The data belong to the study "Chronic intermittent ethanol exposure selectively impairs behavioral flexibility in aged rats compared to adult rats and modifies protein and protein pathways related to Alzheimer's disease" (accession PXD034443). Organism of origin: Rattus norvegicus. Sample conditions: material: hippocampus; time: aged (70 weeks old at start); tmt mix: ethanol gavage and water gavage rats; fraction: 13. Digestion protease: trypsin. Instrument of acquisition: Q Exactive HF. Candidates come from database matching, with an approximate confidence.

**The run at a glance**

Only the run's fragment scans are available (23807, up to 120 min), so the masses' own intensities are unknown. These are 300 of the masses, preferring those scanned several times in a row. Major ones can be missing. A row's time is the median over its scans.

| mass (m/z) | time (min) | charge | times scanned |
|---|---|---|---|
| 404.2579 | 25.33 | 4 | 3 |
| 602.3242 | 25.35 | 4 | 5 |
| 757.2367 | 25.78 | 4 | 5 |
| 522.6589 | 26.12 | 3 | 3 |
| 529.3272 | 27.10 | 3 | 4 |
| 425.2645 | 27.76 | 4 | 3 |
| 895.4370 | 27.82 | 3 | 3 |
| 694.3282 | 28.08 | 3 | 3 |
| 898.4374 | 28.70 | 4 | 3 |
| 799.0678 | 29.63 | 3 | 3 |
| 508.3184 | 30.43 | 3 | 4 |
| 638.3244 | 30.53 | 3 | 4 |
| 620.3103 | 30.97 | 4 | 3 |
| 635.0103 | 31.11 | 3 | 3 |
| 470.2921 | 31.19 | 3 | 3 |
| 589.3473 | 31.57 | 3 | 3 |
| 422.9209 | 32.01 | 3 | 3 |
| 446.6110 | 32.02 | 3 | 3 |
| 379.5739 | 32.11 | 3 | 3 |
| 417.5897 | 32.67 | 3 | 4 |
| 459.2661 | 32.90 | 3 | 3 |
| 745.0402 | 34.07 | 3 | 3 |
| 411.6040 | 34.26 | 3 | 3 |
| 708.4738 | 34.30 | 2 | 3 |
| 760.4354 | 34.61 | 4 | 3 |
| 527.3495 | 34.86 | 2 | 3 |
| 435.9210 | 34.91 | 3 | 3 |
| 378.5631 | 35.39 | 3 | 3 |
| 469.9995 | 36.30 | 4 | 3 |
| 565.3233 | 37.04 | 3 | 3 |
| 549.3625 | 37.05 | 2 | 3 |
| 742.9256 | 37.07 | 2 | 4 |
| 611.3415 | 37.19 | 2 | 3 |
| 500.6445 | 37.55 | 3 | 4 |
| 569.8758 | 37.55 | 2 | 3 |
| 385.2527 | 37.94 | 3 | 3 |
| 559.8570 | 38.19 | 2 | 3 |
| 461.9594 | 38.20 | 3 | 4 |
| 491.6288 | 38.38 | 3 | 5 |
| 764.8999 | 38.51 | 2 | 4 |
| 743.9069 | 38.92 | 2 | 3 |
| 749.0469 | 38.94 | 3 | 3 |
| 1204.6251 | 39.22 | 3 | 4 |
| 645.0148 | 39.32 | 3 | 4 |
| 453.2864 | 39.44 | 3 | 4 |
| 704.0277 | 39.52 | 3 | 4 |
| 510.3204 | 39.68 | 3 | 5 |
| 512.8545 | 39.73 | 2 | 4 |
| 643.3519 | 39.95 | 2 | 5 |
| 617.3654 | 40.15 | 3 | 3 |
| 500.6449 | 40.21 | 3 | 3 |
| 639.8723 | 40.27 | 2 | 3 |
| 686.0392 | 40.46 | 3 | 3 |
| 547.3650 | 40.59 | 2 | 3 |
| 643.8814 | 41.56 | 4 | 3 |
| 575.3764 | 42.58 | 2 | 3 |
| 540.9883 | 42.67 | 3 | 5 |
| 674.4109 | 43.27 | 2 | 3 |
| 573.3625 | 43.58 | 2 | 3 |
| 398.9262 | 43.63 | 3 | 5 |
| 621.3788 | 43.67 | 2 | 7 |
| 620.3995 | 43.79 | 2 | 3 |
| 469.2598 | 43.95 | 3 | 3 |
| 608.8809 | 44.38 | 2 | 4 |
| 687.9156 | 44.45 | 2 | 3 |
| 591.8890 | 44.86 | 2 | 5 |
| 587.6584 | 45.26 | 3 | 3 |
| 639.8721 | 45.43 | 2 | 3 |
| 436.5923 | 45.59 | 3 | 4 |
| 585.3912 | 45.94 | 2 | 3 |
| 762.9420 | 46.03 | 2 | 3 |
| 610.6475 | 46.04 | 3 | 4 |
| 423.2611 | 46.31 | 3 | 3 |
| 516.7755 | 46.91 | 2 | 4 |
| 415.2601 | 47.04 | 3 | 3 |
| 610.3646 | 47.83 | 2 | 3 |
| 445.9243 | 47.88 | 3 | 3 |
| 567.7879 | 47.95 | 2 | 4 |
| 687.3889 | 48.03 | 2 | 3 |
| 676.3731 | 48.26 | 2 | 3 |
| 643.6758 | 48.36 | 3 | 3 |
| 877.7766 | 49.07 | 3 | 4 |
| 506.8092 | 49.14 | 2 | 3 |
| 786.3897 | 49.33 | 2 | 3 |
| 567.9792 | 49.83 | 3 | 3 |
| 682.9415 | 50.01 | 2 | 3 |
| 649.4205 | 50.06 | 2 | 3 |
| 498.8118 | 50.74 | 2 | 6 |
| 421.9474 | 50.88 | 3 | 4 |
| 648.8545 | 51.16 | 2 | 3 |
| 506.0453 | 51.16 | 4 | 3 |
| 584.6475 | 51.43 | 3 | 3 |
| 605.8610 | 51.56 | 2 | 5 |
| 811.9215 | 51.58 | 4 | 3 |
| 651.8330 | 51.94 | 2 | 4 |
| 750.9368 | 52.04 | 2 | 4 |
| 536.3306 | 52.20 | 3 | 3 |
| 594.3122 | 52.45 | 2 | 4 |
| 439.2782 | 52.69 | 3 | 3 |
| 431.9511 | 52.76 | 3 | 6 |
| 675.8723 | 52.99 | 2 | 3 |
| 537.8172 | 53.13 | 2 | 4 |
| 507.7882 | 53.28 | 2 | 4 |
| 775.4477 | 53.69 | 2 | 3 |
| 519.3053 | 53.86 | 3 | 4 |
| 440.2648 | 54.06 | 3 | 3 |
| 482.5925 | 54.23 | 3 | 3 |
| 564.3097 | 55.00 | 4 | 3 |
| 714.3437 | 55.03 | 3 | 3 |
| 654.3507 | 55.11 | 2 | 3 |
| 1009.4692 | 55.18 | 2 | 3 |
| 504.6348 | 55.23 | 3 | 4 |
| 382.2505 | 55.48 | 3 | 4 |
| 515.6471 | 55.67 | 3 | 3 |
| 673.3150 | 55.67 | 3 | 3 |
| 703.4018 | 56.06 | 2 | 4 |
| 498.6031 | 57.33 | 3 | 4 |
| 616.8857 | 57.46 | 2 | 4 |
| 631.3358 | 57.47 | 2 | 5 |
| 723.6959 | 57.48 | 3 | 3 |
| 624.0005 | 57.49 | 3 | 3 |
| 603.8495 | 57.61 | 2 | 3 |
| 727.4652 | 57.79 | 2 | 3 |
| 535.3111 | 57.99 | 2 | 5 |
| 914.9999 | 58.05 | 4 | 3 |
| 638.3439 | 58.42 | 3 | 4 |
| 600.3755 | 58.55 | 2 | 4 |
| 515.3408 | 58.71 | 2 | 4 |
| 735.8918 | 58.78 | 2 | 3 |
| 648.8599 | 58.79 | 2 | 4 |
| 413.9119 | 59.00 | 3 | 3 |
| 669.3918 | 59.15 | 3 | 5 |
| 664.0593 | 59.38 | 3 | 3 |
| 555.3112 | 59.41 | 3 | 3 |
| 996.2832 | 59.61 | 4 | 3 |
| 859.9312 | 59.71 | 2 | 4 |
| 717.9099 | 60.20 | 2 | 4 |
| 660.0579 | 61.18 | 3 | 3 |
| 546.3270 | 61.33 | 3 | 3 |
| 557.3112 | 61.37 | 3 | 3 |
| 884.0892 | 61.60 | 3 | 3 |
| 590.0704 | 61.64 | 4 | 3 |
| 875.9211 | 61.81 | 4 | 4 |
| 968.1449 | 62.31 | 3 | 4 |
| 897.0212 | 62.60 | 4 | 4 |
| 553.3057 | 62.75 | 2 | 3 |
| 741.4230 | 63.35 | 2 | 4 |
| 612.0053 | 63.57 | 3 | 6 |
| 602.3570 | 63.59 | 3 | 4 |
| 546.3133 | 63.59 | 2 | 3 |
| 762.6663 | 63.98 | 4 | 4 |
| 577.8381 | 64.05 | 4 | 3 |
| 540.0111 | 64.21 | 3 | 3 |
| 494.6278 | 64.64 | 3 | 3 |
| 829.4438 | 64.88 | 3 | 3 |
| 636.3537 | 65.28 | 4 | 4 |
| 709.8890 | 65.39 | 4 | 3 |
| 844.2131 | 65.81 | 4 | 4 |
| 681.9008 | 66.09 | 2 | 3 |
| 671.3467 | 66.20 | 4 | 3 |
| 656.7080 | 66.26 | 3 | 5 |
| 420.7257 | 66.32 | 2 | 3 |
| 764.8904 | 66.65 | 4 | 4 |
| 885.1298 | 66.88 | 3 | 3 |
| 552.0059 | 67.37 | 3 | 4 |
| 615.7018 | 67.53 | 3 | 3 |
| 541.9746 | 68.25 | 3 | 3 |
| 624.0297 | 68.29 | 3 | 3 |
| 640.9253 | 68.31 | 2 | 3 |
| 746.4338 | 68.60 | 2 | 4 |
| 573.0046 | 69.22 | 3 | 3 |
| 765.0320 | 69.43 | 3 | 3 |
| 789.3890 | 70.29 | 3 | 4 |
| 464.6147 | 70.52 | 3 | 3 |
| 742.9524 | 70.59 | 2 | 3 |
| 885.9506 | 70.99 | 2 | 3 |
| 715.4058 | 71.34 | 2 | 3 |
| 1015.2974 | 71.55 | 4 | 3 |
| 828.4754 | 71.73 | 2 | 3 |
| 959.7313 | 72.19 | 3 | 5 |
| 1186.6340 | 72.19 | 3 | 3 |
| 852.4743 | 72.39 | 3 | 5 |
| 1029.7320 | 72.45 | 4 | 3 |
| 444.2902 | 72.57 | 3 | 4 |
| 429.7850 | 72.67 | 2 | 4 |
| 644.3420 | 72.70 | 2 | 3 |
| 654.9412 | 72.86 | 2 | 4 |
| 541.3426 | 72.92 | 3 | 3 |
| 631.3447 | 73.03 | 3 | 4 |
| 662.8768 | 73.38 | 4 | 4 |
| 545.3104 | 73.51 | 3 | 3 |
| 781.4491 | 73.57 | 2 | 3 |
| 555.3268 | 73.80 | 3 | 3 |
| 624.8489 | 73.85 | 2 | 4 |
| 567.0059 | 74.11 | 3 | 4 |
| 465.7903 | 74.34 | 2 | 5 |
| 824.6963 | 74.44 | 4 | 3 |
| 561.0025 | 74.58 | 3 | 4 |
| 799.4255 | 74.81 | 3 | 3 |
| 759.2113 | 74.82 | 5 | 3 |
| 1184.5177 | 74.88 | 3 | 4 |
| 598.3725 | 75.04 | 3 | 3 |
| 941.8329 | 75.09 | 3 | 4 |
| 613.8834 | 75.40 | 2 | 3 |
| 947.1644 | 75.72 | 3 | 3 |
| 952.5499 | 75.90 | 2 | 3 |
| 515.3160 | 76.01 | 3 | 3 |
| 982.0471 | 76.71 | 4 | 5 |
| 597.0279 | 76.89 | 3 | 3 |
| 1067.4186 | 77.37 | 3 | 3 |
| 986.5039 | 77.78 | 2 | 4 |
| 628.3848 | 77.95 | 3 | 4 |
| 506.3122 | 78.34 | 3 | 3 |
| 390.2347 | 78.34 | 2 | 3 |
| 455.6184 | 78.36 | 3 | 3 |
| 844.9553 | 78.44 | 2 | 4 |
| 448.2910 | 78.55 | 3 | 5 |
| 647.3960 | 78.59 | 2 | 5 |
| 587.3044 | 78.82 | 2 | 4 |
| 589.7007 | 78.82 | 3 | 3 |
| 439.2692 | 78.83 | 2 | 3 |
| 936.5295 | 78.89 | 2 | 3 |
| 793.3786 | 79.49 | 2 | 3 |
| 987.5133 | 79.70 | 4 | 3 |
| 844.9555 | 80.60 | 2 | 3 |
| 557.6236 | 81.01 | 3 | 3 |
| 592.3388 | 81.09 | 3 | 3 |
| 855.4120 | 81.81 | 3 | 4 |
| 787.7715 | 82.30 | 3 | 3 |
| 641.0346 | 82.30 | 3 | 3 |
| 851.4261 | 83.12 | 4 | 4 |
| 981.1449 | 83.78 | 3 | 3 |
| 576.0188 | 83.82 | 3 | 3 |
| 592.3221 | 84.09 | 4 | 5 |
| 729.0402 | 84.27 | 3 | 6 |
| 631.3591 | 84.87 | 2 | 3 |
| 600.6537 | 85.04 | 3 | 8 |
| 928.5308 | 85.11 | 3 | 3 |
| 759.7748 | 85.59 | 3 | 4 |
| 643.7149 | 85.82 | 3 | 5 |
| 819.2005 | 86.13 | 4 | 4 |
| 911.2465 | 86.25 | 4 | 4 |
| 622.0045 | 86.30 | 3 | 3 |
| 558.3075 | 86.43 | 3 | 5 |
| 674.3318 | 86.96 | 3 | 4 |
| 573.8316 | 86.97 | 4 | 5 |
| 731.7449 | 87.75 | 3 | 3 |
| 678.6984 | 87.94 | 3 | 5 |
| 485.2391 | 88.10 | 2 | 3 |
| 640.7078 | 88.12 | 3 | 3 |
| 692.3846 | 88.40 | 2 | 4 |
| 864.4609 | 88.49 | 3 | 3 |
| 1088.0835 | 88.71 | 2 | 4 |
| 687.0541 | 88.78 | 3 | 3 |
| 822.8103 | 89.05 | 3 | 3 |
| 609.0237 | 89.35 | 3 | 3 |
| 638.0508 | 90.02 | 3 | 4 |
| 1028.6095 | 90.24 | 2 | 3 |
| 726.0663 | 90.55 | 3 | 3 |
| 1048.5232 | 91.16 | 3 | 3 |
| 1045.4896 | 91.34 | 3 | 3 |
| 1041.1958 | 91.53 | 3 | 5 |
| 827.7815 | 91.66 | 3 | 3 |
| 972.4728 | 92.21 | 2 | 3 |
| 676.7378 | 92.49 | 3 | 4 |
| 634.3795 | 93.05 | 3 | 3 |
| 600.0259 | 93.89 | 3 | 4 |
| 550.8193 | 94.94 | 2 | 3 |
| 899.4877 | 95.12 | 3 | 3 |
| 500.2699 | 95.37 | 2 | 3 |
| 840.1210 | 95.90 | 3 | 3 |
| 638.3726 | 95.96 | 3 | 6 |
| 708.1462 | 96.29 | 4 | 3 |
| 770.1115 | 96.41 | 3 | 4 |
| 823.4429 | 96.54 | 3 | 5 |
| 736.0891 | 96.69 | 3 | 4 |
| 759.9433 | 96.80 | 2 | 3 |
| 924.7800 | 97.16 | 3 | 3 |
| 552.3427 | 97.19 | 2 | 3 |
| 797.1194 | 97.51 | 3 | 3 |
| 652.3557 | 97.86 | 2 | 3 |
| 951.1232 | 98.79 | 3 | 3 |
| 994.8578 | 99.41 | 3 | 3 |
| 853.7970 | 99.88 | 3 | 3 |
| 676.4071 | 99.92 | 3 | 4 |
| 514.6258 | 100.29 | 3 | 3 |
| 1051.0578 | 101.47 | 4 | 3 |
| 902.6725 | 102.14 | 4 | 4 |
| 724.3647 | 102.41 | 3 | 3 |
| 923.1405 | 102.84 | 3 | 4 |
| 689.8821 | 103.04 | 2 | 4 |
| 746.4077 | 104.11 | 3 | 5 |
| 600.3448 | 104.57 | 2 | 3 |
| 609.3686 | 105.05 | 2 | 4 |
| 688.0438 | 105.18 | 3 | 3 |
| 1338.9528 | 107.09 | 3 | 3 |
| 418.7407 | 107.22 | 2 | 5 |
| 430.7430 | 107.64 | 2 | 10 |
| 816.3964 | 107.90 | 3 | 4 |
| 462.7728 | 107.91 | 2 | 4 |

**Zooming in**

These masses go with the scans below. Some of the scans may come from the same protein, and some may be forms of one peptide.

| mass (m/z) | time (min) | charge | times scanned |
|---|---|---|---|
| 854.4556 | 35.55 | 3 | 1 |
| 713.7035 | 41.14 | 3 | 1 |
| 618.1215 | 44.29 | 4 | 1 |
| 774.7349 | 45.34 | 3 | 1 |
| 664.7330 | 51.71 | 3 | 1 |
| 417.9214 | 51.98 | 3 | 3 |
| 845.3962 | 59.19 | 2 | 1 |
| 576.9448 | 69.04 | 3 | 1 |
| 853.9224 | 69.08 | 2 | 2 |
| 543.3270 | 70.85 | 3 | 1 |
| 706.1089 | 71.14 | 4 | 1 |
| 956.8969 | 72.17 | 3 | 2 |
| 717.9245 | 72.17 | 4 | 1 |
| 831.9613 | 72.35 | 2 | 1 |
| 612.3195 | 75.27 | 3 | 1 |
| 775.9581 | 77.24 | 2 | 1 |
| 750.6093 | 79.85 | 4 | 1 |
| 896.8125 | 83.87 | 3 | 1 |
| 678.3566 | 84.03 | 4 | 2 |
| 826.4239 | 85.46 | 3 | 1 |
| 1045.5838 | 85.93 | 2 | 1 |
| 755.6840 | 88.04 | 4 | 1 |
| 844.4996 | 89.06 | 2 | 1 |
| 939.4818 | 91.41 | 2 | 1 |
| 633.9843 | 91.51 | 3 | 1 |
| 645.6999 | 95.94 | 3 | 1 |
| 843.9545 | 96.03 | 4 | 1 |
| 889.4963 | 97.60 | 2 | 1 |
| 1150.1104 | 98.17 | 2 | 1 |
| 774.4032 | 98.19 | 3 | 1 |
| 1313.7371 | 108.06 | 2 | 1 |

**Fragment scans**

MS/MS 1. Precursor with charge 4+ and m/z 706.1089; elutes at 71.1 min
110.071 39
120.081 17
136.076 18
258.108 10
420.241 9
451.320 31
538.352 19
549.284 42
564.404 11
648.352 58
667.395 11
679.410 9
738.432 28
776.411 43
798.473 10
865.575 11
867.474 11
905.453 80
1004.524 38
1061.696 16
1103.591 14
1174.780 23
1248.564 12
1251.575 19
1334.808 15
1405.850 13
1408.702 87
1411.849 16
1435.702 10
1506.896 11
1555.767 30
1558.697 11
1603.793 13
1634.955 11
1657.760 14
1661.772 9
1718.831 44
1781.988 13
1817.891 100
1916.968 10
Fragment matches: 110.071 imm. H | 120.081 imm. F | 136.076 imm. Y | 258.108 int QE | 420.241 b1 | 451.320 y1 | 538.352 y2 | 549.284 b2 | 648.352 b3 | 667.395 y3 | 738.432 y4 | 776.411 b4 | 867.474 y5 | 905.453 b5 | 1004.524 b6 | 1103.591 b7 | 1408.702 y10 | 1555.767 y11 | 1718.831 y12 | 1817.891 b13 | 1916.968 y14
Likeliest peptide: [TMTpro]-DEVQEVVYFPAVDHEAESK[TMTpro] plus a sodium ion in place of a proton (+21.982 Da), site not determined
Confidence: high, 90%
Protein: Secernin-1 (Scrn1, Q6AY84)

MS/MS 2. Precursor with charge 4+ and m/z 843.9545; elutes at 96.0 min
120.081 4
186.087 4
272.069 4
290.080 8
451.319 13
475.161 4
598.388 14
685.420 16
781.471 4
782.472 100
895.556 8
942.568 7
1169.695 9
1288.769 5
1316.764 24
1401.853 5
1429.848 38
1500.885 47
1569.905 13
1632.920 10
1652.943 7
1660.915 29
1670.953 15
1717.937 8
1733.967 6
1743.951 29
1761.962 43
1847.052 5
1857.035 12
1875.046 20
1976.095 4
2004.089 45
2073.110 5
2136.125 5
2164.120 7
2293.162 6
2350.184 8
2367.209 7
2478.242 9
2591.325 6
Fragment matches: 120.081 imm. F | 186.087 int GQ | 272.069 int EC[Carbamidomethyl]-H2O | 290.080 int EC[Carbamidomethyl] | 451.319 y1 | 475.161 int C[Carbamidomethyl]EGQ | 598.388 y2 | 685.420 y3 | 782.472 y4 | 895.556 y5 | 942.568 b6 | 1169.695 b8 | 1288.769 a9 | 1316.764 b9 | 1401.853 a10 | 1429.848 b10 | 1500.885 b11 | 1632.920 a12 | 1660.915 b12 | 1733.967 a13 | 1743.951 b13-H2O | 1761.962 b13 | 1847.052 a14 | 1857.035 b14-H2O | 1875.046 b14 | 1976.095 a15 | 2004.089 b15 | 2136.125 a16 | 2164.120 b16 | 2293.162 b17 | 2350.184 b18 | 2478.242 b19 | 2591.325 b20
Likeliest peptide: [TMTpro]-LVRPGDINFLAC[Carbamidomethyl]TLEC[Carbamidomethyl]EGQLPSFK[TMTpro]
Confidence: very high, 99%
Protein: Proenkephalin-A (Penk, P04094)

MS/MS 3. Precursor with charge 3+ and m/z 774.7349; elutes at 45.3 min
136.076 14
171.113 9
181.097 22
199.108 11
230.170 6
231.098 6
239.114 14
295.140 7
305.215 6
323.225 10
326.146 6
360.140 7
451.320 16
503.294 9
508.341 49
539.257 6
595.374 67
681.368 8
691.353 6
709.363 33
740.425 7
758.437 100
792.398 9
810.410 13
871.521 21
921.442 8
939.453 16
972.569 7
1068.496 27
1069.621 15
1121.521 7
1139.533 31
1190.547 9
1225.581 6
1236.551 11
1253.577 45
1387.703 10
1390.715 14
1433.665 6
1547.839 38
Fragment matches: 136.076 imm. Y | 171.113 int GI | 181.097 int PT-H2O | 199.108 int PT | 231.098 int TE | 239.114 b2 | 305.215 whole tag | 326.146 b3 | 360.140 int TEE | 451.320 y1 | 508.341 y2 | 539.257 b5 | 595.374 y3 | 681.368 a7 | 691.353 b7-H2O | 709.363 b7 | 740.425 y4-H2O | 758.437 y4 | 792.398 b8-H2O | 810.410 b8 | 871.521 y5 | 921.442 b9-H2O | 939.453 b9 | 972.569 y6 | 1068.496 b10 | 1069.621 y7 | 1121.521 b11-H2O | 1139.533 b11 | 1225.581 a12 | 1236.551 b12-NH3 | 1253.577 b12 | 1433.665 b14-H2O
Likeliest peptide: THSVNGITEEANPTIYSGK[TMTpro]
Confidence: very high, 99%
Protein: Cold shock domain-containing protein E1 (Csde1, P18395)

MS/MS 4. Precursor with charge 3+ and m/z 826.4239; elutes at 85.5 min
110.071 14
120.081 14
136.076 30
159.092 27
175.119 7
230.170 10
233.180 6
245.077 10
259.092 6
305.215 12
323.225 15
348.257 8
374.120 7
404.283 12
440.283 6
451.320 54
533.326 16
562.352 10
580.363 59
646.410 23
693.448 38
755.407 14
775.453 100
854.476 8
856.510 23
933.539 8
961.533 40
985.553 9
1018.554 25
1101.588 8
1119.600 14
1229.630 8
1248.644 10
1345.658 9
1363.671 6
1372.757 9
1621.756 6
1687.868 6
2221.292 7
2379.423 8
Fragment matches: 136.076 imm. Y | 159.092 imm. W | 245.077 int ED | 259.092 int EE | 305.215 whole tag | 374.120 int EDE | 404.283 b1 | 451.320 y1 | 533.326 b2 | 562.352 y2-H2O | 580.363 y2 | 646.410 b3 | 693.448 y3 | 775.453 b4 | 856.510 y4 | 933.539 a5 | 961.533 b5 | 985.553 y5 | 1018.554 b6 | 1101.588 b7-H2O | 1119.600 b7 | 1229.630 y7 | 1248.644 b8 | 1345.658 b9-H2O | 1363.671 b9 | 1621.756 b11
Likeliest peptide: [TMTpro]-VELEWGTEDEEYLEK[TMTpro]
Confidence: very high, 99%
Protein: Histone deacetylase 11 (Hdac11, A0ABK0KYX2)

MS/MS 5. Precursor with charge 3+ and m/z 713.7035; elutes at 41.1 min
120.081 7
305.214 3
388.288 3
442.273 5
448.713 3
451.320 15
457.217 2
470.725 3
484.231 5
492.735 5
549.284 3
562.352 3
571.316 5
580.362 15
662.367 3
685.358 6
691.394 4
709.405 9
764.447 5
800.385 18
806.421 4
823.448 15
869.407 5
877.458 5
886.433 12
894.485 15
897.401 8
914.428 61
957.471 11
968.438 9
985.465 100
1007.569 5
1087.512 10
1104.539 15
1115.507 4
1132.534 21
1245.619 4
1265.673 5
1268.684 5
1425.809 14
Fragment matches: 120.081 imm. F | 305.214 whole tag | 442.273 b1 | 448.713 b5-H2O++ | 451.320 y1 | 484.231 b6-H2O++ | 562.352 y2-H2O | 571.316 b2 | 580.362 y2 | 685.358 b3 | 691.394 y3-H2O | 709.405 y3 | 800.385 b4 | 806.421 y4-NH3 | 823.448 y4 | 877.458 y5-NH3 | 886.433 a5 | 894.485 y5 | 897.401 b5-NH3 | 914.428 b5 | 957.471 a6 | 968.438 b6-NH3 | 985.465 b6 | 1007.569 y6 | 1104.539 a7 | 1115.507 b7-NH3 | 1132.534 b7 | 1245.619 b8
Likeliest peptide: [TMTpro]-HENDNAFLANEEK[TMTpro]
Confidence: very high, 99%
Protein: Sacsin (Sacs, D4A1D3)

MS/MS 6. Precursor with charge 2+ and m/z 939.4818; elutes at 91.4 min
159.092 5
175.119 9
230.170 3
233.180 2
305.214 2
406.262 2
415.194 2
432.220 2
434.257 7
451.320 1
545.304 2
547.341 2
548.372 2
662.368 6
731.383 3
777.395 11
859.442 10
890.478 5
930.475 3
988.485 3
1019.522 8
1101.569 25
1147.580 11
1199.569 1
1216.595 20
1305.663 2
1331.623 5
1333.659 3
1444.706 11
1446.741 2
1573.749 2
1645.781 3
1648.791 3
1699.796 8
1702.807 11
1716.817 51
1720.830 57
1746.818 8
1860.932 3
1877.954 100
Fragment matches: 159.092 imm. W | 175.119 y1 | 305.214 whole tag | 406.262 a1 | 415.194 y3-NH3 | 432.220 y3 | 434.257 b1 | 545.304 y4 | 547.341 b2 | 662.368 b3 | 731.383 y5 | 777.395 b4 | 859.442 y6 | 890.478 b5 | 930.475 precursor-H2O++ | 988.485 y7 | 1019.522 b6 | 1101.569 y8 | 1147.580 b7 | 1199.569 y9-NH3 | 1216.595 y9 | 1305.663 a8 | 1331.623 y10 | 1333.659 b8 | 1444.706 y11 | 1446.741 b9 | 1877.954 precursor
Likeliest peptide: [TMTpro]-ELDDLEQWIQER
Confidence: very high, 99%
Protein: Spectrin beta chain, non-erythrocytic 2 (Sptbn2, Q9QWN8)

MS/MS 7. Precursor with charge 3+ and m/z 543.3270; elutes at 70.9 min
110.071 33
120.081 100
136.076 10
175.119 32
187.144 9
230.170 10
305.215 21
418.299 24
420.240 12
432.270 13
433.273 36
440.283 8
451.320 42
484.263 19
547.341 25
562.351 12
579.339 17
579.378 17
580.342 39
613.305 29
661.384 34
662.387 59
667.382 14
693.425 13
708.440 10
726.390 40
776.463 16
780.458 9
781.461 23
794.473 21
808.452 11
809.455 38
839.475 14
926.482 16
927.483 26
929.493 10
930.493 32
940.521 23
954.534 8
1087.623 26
Fragment matches: 120.081 imm. F | 305.215 whole tag | 418.299 b1 | 451.320 y1 | 547.341 b2 | 562.351 y2-NH3 | 579.378 y2 | 661.384 b3 | 780.458 a4 | 808.452 b4
Likeliest peptide: [TMTpro]-LENFIQQK[TMTpro]
Confidence: high, 90%
Protein: Sacsin (Sacs, D4A1D3)

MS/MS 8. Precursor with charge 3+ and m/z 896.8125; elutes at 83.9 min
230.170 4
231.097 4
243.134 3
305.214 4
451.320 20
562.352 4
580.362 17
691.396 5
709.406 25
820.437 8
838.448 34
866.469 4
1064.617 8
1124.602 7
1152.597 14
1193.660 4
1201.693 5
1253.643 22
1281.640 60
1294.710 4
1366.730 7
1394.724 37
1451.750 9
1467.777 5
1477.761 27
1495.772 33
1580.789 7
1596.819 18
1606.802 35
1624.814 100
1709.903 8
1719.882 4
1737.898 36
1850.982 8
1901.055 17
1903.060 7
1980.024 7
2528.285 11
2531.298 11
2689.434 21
Fragment matches: 231.097 int ET | 243.134 int EL | 305.214 whole tag | 451.320 y1 | 562.352 y2-H2O | 580.362 y2 | 691.396 y3-H2O | 709.406 y3 | 820.437 y4-H2O | 838.448 y4 | 866.469 b4 | 1064.617 y6 | 1124.602 a7 | 1152.597 b7 | 1193.660 y7 | 1253.643 a8 | 1281.640 b8 | 1294.710 y8 | 1366.730 a9 | 1394.724 b9 | 1467.777 a10 | 1477.761 b10-H2O | 1495.772 b10 | 1596.819 a11 | 1606.802 b11-H2O | 1624.814 b11 | 1709.903 a12 | 1719.882 b12-H2O | 1737.898 b12 | 1850.982 b13 | 1980.024 b14
Likeliest peptide: [TMTpro]-RFEETGQELTELLEEEK[TMTpro]
Confidence: very high, 99%
Protein: ADP-ribosylation factor-like protein 3 (Arl3, P37996)

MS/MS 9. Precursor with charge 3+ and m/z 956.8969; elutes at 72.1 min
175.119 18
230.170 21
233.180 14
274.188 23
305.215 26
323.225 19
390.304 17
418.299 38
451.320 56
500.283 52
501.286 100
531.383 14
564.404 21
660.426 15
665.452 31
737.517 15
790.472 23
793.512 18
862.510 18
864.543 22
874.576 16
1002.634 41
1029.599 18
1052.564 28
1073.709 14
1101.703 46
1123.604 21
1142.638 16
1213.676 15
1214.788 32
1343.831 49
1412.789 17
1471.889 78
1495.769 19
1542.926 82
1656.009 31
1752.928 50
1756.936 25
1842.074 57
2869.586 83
Fragment matches: 305.215 whole tag | 451.320 y1 | 564.404 y2 | 665.452 y3 | 737.517 b1 | 793.512 y4 | 864.543 y5 | 874.576 b2 | 1002.634 b3 | 1073.709 a4 | 1101.703 b4 | 1142.638 y7 | 1213.676 y8 | 1214.788 b5 | 1343.831 b6 | 1471.889 b7 | 1542.926 b8 | 1656.009 b9 | 1842.074 b11
Likeliest peptide: [TMTpro]-K[TMTpro]HQVLEQALADYAQTIK[TMTpro]
Confidence: very high, 99%
Protein: Spectrin beta chain, non-erythrocytic 2 (Sptbn2, Q9QWN8)

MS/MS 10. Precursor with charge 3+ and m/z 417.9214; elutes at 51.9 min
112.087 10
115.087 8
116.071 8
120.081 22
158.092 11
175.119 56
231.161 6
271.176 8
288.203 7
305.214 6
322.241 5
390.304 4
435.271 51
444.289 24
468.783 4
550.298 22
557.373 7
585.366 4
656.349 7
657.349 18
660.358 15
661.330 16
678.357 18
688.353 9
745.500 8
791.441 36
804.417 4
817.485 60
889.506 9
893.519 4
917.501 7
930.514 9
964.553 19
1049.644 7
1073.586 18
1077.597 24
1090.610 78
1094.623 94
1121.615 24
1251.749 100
Fragment matches: 112.087 imm. R-NH3 | 120.081 imm. F | 158.092 y1-NH3 | 175.119 y1 | 231.161 b1++ | 271.176 y2-NH3 | 288.203 y2 | 305.214 whole tag | 435.271 y3 | 550.298 y4 | 557.373 b2-NH3 | 661.330 y5-NH3 | 678.357 y5 | 791.441 y6 | 817.485 b4 | 964.553 b5 | 1251.749 precursor
Likeliest peptide: [TMTpro]-RLQDFLR
Confidence: high, 90%
Other candidates: [TMTpro]-RIQDFLR (very low, 5%)
Protein: Spectrin beta chain, non-erythrocytic 2 (Sptbn2, Q9QWN8)

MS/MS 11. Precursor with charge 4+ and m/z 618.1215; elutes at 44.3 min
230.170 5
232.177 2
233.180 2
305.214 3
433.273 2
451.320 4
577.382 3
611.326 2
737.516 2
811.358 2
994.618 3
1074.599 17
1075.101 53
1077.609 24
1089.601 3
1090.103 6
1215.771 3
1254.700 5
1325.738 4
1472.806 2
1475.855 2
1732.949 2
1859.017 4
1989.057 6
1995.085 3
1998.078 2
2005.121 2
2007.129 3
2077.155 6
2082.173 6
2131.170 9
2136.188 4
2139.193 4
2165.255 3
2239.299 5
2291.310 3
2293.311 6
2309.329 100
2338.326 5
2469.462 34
Fragment matches: 305.214 whole tag | 451.320 y1 | 737.516 b1 | 994.618 b3 | 1215.771 y5 | 1254.700 b5 | 1325.738 b6 | 1472.806 b7 | 1475.855 y7 | 1732.949 y9 | 2469.462 precursor
Likeliest peptide: [TMTpro]-K[TMTpro]QEMEAFNK[TMTpro]K[TMTpro]
Confidence: high, 90%
Protein: Spectrin beta chain, non-erythrocytic 2 (Sptbn2, Q9QWN8)

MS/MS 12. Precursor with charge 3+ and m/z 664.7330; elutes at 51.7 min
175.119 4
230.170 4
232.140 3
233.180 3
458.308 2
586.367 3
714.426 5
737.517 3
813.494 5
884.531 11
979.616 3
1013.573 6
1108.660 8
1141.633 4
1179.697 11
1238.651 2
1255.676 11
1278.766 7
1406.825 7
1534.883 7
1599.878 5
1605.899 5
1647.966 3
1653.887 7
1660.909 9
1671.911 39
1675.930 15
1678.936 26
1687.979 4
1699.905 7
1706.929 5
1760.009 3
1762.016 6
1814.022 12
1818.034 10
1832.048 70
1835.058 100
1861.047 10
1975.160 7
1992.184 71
Fragment matches: 175.119 y1 | 232.140 y2 | 458.308 y4 | 586.367 y5 | 714.426 y6 | 737.517 b1 | 813.494 y7 | 884.531 y8 | 979.616 b3 | 1013.573 y9 | 1108.660 b4 | 1141.633 y10 | 1179.697 b5 | 1238.651 y11-NH3 | 1255.676 y11 | 1278.766 b6 | 1406.825 b7 | 1534.883 b8 | 1647.966 b9 | 1992.184 precursor
Likeliest peptide: [TMTpro]-K[TMTpro]NQEAVQQLLGR
Confidence: very high, 99%
Protein: Spectrin beta chain, non-erythrocytic 2 (Sptbn2, Q9QWN8)

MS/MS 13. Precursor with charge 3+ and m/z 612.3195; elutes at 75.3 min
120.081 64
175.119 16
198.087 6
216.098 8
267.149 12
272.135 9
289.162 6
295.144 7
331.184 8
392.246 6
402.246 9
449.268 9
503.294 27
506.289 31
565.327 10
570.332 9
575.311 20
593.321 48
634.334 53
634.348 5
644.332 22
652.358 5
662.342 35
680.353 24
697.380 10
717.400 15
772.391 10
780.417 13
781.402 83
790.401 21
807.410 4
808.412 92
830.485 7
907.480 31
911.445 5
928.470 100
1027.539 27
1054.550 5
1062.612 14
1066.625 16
Fragment matches: 120.081 imm. F | 175.119 y1 | 198.087 int SQ-H2O | 216.098 int SQ | 267.149 int FF-CO | 272.135 y2-NH3 | 289.162 y2 | 295.144 int FF | 392.246 b1 | 402.246 y3 | 449.268 b2 | 503.294 y4 | 506.289 b3 | 565.327 a4 | 575.311 b4-H2O | 593.321 b4 | 634.334 y5 | 652.358 a5 | 662.342 b5-H2O | 680.353 b5 | 780.417 a6 | 781.402 y6 | 790.401 b6-H2O | 808.412 b6 | 907.480 b7 | 911.445 y7-NH3 | 928.470 y7 | 1027.539 y8 | 1054.550 b8
Likeliest peptide: [TMTpro]-SGGSSQVFFMTLNR
Confidence: very high, 99%
Protein: non-specific serine/threonine protein kinase (Tnik, A0A0G2K490)

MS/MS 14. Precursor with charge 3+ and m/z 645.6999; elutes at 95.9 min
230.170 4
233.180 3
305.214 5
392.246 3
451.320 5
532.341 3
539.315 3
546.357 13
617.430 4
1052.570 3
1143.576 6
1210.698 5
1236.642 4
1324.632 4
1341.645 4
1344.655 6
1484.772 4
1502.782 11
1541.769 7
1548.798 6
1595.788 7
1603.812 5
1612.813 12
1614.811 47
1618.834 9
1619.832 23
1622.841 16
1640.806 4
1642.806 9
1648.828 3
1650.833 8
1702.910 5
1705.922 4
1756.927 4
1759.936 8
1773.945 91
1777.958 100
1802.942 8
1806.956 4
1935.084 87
Fragment matches: none
Likeliest peptide: no peptide assigned

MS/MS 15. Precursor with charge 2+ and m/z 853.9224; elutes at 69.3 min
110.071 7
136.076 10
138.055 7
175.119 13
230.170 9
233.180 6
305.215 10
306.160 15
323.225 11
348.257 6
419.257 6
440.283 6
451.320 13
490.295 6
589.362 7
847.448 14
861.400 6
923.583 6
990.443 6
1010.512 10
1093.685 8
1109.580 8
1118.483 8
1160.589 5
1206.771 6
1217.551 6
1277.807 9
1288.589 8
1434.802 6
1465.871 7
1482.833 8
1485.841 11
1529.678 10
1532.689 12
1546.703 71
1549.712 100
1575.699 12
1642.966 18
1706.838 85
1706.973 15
Fragment matches: 136.076 imm. Y | 175.119 y1 | 305.215 whole tag | 306.160 y2 | 419.257 b1 | 490.295 b2 | 589.362 b3 | 847.448 b5 | 1010.512 b6 | 1109.580 b7 | 1118.483 y8 | 1217.551 y9 | 1288.589 y10 | 1706.838 precursor
Likeliest peptide: [TMTpro]-NAVEEYVYEMR
Confidence: very high, 99%
Protein: Heat shock 70 kDa protein 4 (Hspa4, O88600)

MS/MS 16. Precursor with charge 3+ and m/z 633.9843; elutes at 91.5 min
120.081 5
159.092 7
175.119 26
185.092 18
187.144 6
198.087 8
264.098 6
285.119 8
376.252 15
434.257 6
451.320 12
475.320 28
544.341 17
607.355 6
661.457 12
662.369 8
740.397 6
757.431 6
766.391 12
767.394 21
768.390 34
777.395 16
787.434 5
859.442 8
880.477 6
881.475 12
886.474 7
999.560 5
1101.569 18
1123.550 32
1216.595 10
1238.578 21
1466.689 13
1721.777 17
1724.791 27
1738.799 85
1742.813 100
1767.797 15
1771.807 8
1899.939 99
Fragment matches: 159.092 imm. W | 175.119 y1 | 434.257 b1 | 662.369 b3 | 777.395 b4 | 859.442 y6 | 1123.550 y8 | 1238.578 y9 | 1466.689 y11 | 1899.939 precursor
Likeliest peptide: [TMTpro]-ELDDLEQWIQER, carrying a sodium ion in place of a proton (+21.982 Da) at an undetermined site
Confidence: low, 40%
Protein: Spectrin beta chain, non-erythrocytic 2 (Sptbn2, Q9QWN8), if the peptide is right

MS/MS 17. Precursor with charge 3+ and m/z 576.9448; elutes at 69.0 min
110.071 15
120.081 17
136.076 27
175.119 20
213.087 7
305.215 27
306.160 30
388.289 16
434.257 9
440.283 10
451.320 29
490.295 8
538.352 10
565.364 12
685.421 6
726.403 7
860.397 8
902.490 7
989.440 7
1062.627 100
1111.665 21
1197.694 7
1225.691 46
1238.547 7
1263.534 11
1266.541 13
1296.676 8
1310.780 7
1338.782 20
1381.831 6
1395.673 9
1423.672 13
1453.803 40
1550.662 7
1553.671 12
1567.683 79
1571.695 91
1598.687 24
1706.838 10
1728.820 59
Fragment matches: 136.076 imm. Y | 175.119 y1 | 305.215 whole tag | 306.160 y2 | 490.295 b2 | 860.397 y6 | 1395.673 a9 | 1423.672 b9 | 1728.820 precursor
Likeliest peptide: [TMTpro]-NAVEEYVYEMR plus a sodium ion in place of a proton (+21.982 Da), site not determined
Confidence: very low, 25%
Protein: Heat shock 70 kDa protein 4 (Hspa4, O88600), if the peptide is right

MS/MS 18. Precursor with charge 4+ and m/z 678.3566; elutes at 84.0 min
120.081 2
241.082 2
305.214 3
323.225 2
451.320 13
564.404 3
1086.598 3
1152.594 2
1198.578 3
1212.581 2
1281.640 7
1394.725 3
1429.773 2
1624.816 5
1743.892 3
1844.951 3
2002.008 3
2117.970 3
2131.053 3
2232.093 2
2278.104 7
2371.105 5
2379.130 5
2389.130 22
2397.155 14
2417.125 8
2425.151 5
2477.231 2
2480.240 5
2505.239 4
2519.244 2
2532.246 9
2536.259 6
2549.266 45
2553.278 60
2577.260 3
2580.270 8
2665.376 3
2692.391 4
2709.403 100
Fragment matches: 120.081 imm. F | 305.214 whole tag | 451.320 y1 | 1086.598 y6 | 1152.594 b7 | 1281.640 b8 | 1394.725 b9 | 1429.773 y9 | 1624.816 b11 | 1743.892 y12 | 1844.951 y13 | 2002.008 b14 | 2131.053 b15 | 2232.093 y16-H2O
Likeliest peptide: [TMTpro]-RFEETGQELTELLEEEK[TMTpro] + a sodium ion in place of a proton (+21.982 Da) (site open)
Confidence: low, 40%
Protein: ADP-ribosylation factor-like protein 3 (Arl3, P37996), if the peptide is right

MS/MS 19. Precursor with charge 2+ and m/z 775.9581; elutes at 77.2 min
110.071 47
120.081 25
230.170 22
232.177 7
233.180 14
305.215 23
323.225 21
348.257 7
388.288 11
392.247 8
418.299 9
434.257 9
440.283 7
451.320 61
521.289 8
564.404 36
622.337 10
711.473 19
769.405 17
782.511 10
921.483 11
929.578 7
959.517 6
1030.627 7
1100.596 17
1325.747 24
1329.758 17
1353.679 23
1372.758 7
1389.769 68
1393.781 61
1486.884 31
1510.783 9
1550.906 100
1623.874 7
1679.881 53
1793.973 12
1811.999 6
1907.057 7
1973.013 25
Fragment matches: 120.081 imm. F | 305.215 whole tag | 392.247 b1 | 451.320 y1 | 521.289 b2 | 564.404 y2 | 622.337 b3 | 711.473 y3 | 769.405 b4 | 782.511 y4 | 929.578 y5 | 1030.627 y6 | 1100.596 b7 | 1550.906 precursor
Likeliest peptide: [TMTpro]-SETFAFLK[TMTpro]
Confidence: very high, 99%
Protein: Sacsin (Sacs, D4A1D3)

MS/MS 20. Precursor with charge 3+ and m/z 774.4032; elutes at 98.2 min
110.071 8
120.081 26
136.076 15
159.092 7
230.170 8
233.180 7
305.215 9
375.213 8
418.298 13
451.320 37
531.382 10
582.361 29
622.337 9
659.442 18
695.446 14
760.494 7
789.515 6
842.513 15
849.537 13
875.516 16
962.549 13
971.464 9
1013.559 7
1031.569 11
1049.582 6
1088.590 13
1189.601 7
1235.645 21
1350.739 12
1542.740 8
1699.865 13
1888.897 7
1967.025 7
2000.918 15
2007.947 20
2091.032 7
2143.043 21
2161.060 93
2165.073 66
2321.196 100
Fragment matches: none
Likeliest peptide: no peptide assigned

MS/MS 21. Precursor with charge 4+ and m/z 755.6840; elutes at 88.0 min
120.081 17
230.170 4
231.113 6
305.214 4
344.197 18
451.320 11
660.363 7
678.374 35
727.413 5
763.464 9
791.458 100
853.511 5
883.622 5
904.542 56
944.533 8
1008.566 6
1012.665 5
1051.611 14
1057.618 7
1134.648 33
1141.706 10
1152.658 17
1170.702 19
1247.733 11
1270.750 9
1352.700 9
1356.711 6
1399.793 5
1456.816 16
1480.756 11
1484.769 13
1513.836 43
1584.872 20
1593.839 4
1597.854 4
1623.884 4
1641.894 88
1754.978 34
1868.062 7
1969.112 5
Fragment matches: 120.081 imm. F | 305.214 whole tag | 451.320 y1 | 660.363 b4-H2O | 678.374 b4 | 763.464 a5 | 791.458 b5 | 883.622 y2 | 904.542 b6 | 1012.665 y3 | 1051.611 b7 | 1134.648 b8-H2O | 1141.706 y4 | 1152.658 b8 | 1247.733 b9-H2O | 1270.750 y5 | 1399.793 y6 | 1456.816 y7 | 1513.836 y8 | 1584.872 y9 | 1623.884 y10-H2O | 1641.894 y10 | 1754.978 y11 | 1868.062 y12 | 1969.112 y13
Likeliest peptide: [TMTpro]-SQTGIIFTLLGAGGEEEEK[TMTpro]K[TMTpro]
Confidence: very high, 99%
Protein: Plasma membrane calcium-transporting ATPase 1 (Atp2b1, P11505) (or a close relative)

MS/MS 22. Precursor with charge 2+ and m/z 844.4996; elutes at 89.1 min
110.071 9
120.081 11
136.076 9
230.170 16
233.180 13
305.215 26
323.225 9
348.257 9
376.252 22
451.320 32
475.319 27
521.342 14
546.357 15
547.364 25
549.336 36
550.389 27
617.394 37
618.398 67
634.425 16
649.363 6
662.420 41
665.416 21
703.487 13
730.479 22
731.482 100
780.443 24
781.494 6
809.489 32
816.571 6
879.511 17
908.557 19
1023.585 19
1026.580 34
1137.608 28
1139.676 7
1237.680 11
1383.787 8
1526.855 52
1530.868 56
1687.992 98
Fragment matches: 120.081 imm. F | 305.215 whole tag | 451.320 y1 | 521.342 a2 | 549.336 b2 | 550.389 y2 | 634.425 a3 | 662.420 b3 | 665.416 y3 | 780.443 y4 | 781.494 a4 | 809.489 b4 | 879.511 y5 | 908.557 b5 | 1023.585 b6 | 1026.580 y6 | 1237.680 b8 | 1687.992 precursor
Likeliest peptide: [TMTpro]-PFIFVDDVK[TMTpro]
Confidence: very high, 99%
Protein: Secernin-1 (Scrn1, Q6AY84)

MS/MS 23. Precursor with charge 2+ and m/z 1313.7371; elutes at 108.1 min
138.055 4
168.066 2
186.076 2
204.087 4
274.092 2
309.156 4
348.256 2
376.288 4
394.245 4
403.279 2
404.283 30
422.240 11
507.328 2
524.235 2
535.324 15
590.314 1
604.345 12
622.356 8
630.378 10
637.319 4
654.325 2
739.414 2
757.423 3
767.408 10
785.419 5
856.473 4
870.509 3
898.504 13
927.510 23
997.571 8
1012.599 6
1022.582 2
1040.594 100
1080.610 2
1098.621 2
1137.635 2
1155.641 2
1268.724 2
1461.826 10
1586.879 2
Fragment matches: 309.156 int PPN | 376.288 a1 | 404.283 b1 | 422.240 int IPPN | 524.235 int PEPEA | 535.324 int PPNIL | 590.314 y6 | 622.356 int PPNILS | 630.378 b3 | 637.319 int PEPEAI | 856.473 b5 | 927.510 b6 | 1012.599 a7 | 1022.582 b7-H2O | 1040.594 b7 | 1461.826 b11 | 1586.879 y15
Likeliest peptide: [TMTpro]-VPEPEAIPPNILSYLVTGISVN
Confidence: high, 90%
Protein: Plasma membrane calcium-transporting ATPase 1 (Atp2b1, P11505)

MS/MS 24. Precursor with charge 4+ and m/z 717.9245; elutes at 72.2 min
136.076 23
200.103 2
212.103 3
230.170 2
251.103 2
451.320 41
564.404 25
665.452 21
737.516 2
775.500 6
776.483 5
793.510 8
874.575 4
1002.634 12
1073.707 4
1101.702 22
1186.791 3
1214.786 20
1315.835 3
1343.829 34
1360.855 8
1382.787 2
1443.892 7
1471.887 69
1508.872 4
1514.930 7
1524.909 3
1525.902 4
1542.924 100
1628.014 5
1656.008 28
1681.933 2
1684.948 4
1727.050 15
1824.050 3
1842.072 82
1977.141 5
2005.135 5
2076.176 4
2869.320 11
The same neutral mass as scan 9, in a different charge state and at about the same time. Recurring here: that scan's b7, b8, b9, b11, y1, y2, y3 and y4.
Fragment matches: 136.076 imm. Y | 200.103 int QA | 451.320 y1 | 564.404 y2 | 665.452 y3 | 737.516 b1 | 775.500 y4-H2O | 776.483 y4-NH3 | 793.510 y4 | 874.575 b2 | 1002.634 b3 | 1073.707 a4 | 1101.702 b4 | 1186.791 a5 | 1214.786 b5 | 1315.835 a6 | 1343.829 b6 | 1443.892 a7 | 1471.887 b7 | 1514.930 a8 | 1524.909 b8-H2O | 1525.902 b8-NH3 | 1542.924 b8 | 1628.014 a9 | 1656.008 b9 | 1727.050 b10 | 1824.050 b11-H2O | 1842.072 b11 | 1977.141 a12 | 2005.135 b12 | 2076.176 b13
Likeliest peptide: [TMTpro]-K[TMTpro]HQVLEQALADYAQTIK[TMTpro]
Confidence: very high, 99%
Protein: Spectrin beta chain, non-erythrocytic 2 (Sptbn2, Q9QWN8)

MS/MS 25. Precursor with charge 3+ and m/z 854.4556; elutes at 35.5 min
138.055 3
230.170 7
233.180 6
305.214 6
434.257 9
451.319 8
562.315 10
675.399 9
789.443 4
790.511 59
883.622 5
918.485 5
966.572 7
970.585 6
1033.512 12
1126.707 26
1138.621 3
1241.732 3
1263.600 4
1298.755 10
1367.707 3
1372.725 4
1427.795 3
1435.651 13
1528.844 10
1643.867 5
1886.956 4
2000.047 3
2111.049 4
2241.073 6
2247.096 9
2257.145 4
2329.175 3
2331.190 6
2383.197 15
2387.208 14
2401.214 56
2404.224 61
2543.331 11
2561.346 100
Fragment matches: 305.214 whole tag | 434.257 b1 | 451.319 y1 | 562.315 b2 | 675.399 b3 | 789.443 b4 | 883.622 y2 | 918.485 b5 | 1033.512 b6 | 1126.707 y5 | 1241.732 y6 | 1263.600 b8 | 1298.755 y7 | 1427.795 y8 | 1435.651 b10 | 1528.844 y9 | 1643.867 y10 | 1886.956 y12 | 2000.047 y13 | 2111.049 b14 | 2561.346 precursor
Likeliest peptide: [TMTpro]-EQINEDTEGDGGEK[TMTpro]K[TMTpro]
Confidence: very high, 99%
Protein: High mobility group nucleosome-binding domain-containing protein 5 (Hmgn5, B4F777)

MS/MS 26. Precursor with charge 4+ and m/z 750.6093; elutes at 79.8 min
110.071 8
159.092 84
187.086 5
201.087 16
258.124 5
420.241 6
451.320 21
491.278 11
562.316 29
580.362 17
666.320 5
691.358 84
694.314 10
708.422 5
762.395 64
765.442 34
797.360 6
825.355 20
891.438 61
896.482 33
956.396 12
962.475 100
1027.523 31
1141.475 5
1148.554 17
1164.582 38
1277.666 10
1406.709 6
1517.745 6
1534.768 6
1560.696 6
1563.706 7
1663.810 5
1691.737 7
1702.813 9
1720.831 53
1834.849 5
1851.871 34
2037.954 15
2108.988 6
Fragment matches: 110.071 imm. H | 159.092 imm. W | 201.087 int AE | 258.124 int AW | 420.241 b1 | 451.320 y1 | 491.278 b2 | 562.316 b3 | 580.362 y2 | 691.358 b4 | 708.422 y3 | 762.395 b5 | 765.442 y4 | 891.438 b6 | 896.482 y5 | 962.475 b7 | 1027.523 y6 | 1148.554 b8 | 1164.582 y7 | 1277.666 y8 | 1406.709 y9 | 1517.745 y10-NH3 | 1534.768 y10 | 1663.810 y11 | 1702.813 y12-H2O | 1720.831 y12 | 1834.849 y13-NH3 | 1851.871 y13 | 2037.954 y14 | 2108.988 y15
Likeliest peptide: [TMTpro]-DAAEAEAWMGEQELHMMGQEK[TMTpro]
Confidence: very high, 99%
Protein: Spectrin beta chain, non-erythrocytic 2 (Sptbn2, Q9QWN8)

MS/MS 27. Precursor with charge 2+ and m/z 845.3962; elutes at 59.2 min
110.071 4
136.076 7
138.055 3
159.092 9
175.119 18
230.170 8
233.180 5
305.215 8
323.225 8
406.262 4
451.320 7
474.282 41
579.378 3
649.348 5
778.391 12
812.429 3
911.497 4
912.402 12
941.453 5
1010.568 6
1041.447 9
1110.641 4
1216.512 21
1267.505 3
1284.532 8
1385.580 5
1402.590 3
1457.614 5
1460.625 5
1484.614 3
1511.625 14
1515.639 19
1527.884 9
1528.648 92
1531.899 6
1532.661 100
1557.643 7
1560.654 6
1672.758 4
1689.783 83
Fragment matches: 136.076 imm. Y | 159.092 imm. W | 175.119 y1 | 305.215 whole tag | 406.262 b1 | 474.282 y3 | 649.348 b3 | 778.391 b4 | 912.402 y6 | 941.453 b5 | 1041.447 y7 | 1216.512 b7 | 1267.505 y9-NH3 | 1284.532 y9 | 1402.590 b8 | 1689.783 precursor
Likeliest peptide: [TMTpro]-TNEEYC[Carbamidomethyl]DWIR
Confidence: very high, 99%
Protein: Ubiquitin thioesterase OTU1 (Yod1, Q32Q05)

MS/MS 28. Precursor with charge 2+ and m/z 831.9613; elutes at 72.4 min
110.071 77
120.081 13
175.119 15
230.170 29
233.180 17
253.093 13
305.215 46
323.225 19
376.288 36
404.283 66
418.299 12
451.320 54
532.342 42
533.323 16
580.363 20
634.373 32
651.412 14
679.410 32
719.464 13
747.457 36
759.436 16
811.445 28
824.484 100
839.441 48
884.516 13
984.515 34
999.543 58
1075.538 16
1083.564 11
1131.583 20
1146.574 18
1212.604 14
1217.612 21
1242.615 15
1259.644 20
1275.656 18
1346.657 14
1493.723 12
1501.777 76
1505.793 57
Fragment matches: 120.081 imm. F | 305.215 whole tag | 376.288 a1 | 404.283 b1 | 451.320 y1 | 532.342 b2 | 580.363 y2 | 651.412 a3 | 679.410 b3 | 811.445 a4 | 824.484 y4 | 839.441 b4 | 984.515 y5 | 1083.564 b6 | 1131.583 y6 | 1212.604 b7 | 1242.615 y7-NH3 | 1259.644 y7
Likeliest peptide: [TMTpro]-VQFC[Carbamidomethyl]PFEK[TMTpro]
Confidence: very high, 99%
Protein: Large ribosomal subunit protein mL53 (Mrpl53, B2RYW4)

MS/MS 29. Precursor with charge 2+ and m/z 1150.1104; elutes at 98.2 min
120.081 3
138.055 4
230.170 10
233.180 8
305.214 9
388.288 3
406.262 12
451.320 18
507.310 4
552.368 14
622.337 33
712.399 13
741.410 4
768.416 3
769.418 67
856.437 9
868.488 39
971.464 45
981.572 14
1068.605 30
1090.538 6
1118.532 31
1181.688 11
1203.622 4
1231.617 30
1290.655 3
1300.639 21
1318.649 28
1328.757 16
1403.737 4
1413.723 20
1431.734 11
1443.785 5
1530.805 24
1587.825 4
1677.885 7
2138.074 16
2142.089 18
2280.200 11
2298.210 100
Fragment matches: 120.081 imm. F | 305.214 whole tag | 406.262 b1 | 451.320 y1 | 507.310 b2 | 552.368 y2 | 622.337 b3 | 712.399 y3 | 856.437 b5 | 868.488 y5 | 971.464 b6 | 981.572 y6 | 1068.605 y7 | 1090.538 a7 | 1118.532 b7 | 1181.688 y8 | 1203.622 a8 | 1231.617 b8 | 1290.655 a9 | 1300.639 b9-H2O | 1318.649 b9 | 1328.757 y9 | 1403.737 a10 | 1413.723 b10-H2O | 1431.734 b10 | 1443.785 y10 | 1530.805 b11 | 1587.825 b12 | 1677.885 y12
Likeliest peptide: [TMTpro]-TTDFSDFLSIVGC[Carbamidomethyl]TK[TMTpro]
Confidence: very high, 99%
Protein: Cysteine and histidine-rich domain-containing protein 1 (Chordc1, D4A4T9)

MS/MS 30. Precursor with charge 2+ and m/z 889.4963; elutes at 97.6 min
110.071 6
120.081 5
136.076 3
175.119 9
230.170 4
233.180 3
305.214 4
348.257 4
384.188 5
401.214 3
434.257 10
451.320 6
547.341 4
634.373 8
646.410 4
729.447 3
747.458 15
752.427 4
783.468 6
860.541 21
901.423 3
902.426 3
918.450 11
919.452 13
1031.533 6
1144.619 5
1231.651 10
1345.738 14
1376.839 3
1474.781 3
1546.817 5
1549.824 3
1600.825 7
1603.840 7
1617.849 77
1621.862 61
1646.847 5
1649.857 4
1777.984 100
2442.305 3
Fragment matches: 120.081 imm. F | 175.119 y1 | 305.214 whole tag | 384.188 y3-NH3 | 401.214 y3 | 434.257 b1 | 547.341 b2 | 634.373 b3 | 729.447 b4-H2O | 747.458 b4 | 860.541 b5 | 901.423 y7-NH3 | 902.426 y7-NH3 M+1 | 918.450 y7 | 919.452 y7 M+1 | 1031.533 y8 | 1144.619 y9 | 1231.651 y10 | 1777.984 precursor
Likeliest peptide: [TMTpro]-ELSLIPFLC[Carbamidomethyl]PER
Confidence: very high, 99%
Protein: Sacsin (Sacs, D4A1D3)

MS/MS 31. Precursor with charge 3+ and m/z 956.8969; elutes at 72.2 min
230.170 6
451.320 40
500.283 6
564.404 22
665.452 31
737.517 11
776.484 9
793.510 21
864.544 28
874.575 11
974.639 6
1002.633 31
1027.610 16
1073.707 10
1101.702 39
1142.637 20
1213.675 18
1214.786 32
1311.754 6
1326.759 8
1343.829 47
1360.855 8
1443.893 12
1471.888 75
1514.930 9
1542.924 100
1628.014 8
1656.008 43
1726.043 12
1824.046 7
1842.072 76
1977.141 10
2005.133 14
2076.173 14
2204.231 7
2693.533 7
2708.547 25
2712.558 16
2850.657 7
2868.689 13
Same precursor as scan 9 and at about the same time. Recurring here: scan 9's b11, y1, y2, y3, y4, y5, y7 and y8.
Fragment matches: 451.320 y1 | 564.404 y2 | 665.452 y3 | 737.517 b1 | 776.484 y4-NH3 | 793.510 y4 | 864.544 y5 | 874.575 b2 | 974.639 a3 | 1002.633 b3 | 1027.610 y6 | 1073.707 a4 | 1101.702 b4 | 1142.637 y7 | 1213.675 y8 | 1214.786 b5 | 1326.759 y9 | 1343.829 b6 | 1443.893 a7 | 1471.888 b7 | 1514.930 a8 | 1542.924 b8 | 1628.014 a9 | 1656.008 b9 | 1824.046 b11-H2O | 1842.072 b11 | 1977.141 a12 | 2005.133 b12 | 2076.173 b13 | 2204.231 b14 | 2868.689 precursor
Likeliest peptide: [TMTpro]-K[TMTpro]HQVLEQALADYAQTIK[TMTpro]
Confidence: very high, 99%
Protein: Spectrin beta chain, non-erythrocytic 2 (Sptbn2, Q9QWN8)

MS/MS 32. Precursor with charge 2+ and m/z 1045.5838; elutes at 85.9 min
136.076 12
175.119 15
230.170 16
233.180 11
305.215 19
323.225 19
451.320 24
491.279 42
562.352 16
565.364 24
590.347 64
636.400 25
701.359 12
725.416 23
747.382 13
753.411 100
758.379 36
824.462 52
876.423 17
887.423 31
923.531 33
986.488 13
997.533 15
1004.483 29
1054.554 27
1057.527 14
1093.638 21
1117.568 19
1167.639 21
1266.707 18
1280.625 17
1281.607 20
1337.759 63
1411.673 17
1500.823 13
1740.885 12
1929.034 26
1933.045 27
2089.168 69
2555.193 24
Fragment matches: 136.076 imm. Y | 305.215 whole tag | 451.320 y1 | 491.279 b2 | 562.352 a3 | 565.364 y2 | 590.347 b3 | 636.400 y3 | 725.416 a4 | 753.411 b4 | 824.462 y5 | 923.531 y6 | 997.533 b6 | 1054.554 b7 | 1093.638 y8 | 1167.639 b8 | 1266.707 b9 | 1337.759 y10 | 1500.823 y11
Likeliest peptide: [TMTpro]-GEVYPFGIVGMANK[TMTpro]
Confidence: very high, 99%
Protein: Cold shock domain-containing protein E1 (Csde1, P18395)

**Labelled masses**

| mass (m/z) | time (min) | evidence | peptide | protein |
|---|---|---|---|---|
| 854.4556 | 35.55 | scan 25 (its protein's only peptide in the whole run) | [TMTpro]-EQINEDTEGDGGEK[TMTpro]K[TMTpro] | Hmgn5 (rests on one peptide) |
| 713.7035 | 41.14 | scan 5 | [TMTpro]-HENDNAFLANEEK[TMTpro] | Sacs |
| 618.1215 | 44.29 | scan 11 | [TMTpro]-K[TMTpro]QEMEAFNK[TMTpro]K[TMTpro] | Sptbn2 |
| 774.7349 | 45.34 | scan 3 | THSVNGITEEANPTIYSGK[TMTpro] | Csde1 |
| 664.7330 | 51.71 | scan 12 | [TMTpro]-K[TMTpro]NQEAVQQLLGR | Sptbn2 |
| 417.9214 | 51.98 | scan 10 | [TMTpro]-RLQDFLR | Sptbn2 |
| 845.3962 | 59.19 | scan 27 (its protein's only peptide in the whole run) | [TMTpro]-TNEEYC[Carbamidomethyl]DWIR | Yod1 (rests on one peptide) |
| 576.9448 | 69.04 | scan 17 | [TMTpro]-NAVEEYVYEMR with a sodium ion in place of a proton (+21.982 Da) (unlocalised) (only a guess) | Hspa4, if the peptide is right |
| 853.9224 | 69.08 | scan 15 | [TMTpro]-NAVEEYVYEMR | Hspa4 |
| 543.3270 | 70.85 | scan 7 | [TMTpro]-LENFIQQK[TMTpro] | Sacs |
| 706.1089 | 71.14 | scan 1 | [TMTpro]-DEVQEVVYFPAVDHEAESK[TMTpro] + a sodium ion in place of a proton (+21.982 Da) (site open) | Scrn1 |
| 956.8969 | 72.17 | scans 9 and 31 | [TMTpro]-K[TMTpro]HQVLEQALADYAQTIK[TMTpro] | Sptbn2 |
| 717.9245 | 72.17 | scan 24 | [TMTpro]-K[TMTpro]HQVLEQALADYAQTIK[TMTpro] | Sptbn2 |
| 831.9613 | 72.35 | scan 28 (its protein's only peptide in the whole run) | [TMTpro]-VQFC[Carbamidomethyl]PFEK[TMTpro] | Mrpl53 (rests on one peptide) |
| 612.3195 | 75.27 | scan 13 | [TMTpro]-SGGSSQVFFMTLNR | Tnik |
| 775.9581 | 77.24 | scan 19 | [TMTpro]-SETFAFLK[TMTpro] | Sacs |
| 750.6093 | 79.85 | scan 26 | [TMTpro]-DAAEAEAWMGEQELHMMGQEK[TMTpro] | Sptbn2 |
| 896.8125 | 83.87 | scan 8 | [TMTpro]-RFEETGQELTELLEEEK[TMTpro] | Arl3 |
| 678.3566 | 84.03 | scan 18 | [TMTpro]-RFEETGQELTELLEEEK[TMTpro] + a sodium ion in place of a proton (+21.982 Da) (site open) (only a guess) | Arl3, if the peptide is right |
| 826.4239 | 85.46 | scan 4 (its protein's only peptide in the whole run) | [TMTpro]-VELEWGTEDEEYLEK[TMTpro] | Hdac11 (rests on one peptide) |
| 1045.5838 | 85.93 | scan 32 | [TMTpro]-GEVYPFGIVGMANK[TMTpro] | Csde1 |
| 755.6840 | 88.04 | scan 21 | [TMTpro]-SQTGIIFTLLGAGGEEEEK[TMTpro]K[TMTpro] | Atp2b1 (or a close relative) |
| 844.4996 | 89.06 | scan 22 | [TMTpro]-PFIFVDDVK[TMTpro] | Scrn1 |
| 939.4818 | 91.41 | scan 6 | [TMTpro]-ELDDLEQWIQER | Sptbn2 |
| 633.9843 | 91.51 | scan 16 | [TMTpro]-ELDDLEQWIQER plus a sodium ion in place of a proton (+21.982 Da), site not determined (only a guess) | Sptbn2, if the peptide is right |
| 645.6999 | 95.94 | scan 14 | no label | - |
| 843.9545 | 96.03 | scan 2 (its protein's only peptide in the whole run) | [TMTpro]-LVRPGDINFLAC[Carbamidomethyl]TLEC[Carbamidomethyl]EGQLPSFK[TMTpro] | Penk (rests on one peptide) |
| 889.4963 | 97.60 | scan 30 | [TMTpro]-ELSLIPFLC[Carbamidomethyl]PER | Sacs |
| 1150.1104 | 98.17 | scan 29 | [TMTpro]-TTDFSDFLSIVGC[Carbamidomethyl]TK[TMTpro] | Chordc1 |
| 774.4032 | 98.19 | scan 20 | no label | - |
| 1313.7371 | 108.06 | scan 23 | [TMTpro]-VPEPEAIPPNILSYLVTGISVN | Atp2b1 |

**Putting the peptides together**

- Scans 1 and 22: 2 peptides of Secernin-1 (Scrn1, Q6AY84). These scans cover residues 33-51 and 307-315 of its 414 residues.
- Scans 3 and 32: 2 peptides of Cold shock domain-containing protein E1 (Csde1, P18395). These scans cover residues 582-600 and 629-642 of its 798 residues.
- Scans 5, 7, 19 and 30: 4 peptides of Sacsin (Sacs, D4A1D3). These scans cover residues 3657-3668, 4031-4043, 4080-4087 and 4582-4589 of its 4590 residues.
- Scans 6, 9, 10, 11, 12, 24, 26 and 31: 6 peptides of Spectrin beta chain, non-erythrocytic 2 (Sptbn2, Q9QWN8). These scans cover residues 1066-1072, 1262-1273, 1596-1616, 1629-1645, 1702-1713 and 2228-2237 of its 2388 residues. Scan 16 may belong here too.
- Scans 21 and 23: 2 peptides of Plasma membrane calcium-transporting ATPase 1 (Atp2b1, P11505). These scans cover residues 282-301 and 500-521 of its 1220 residues. 1 of the peptides could also come from a close relative.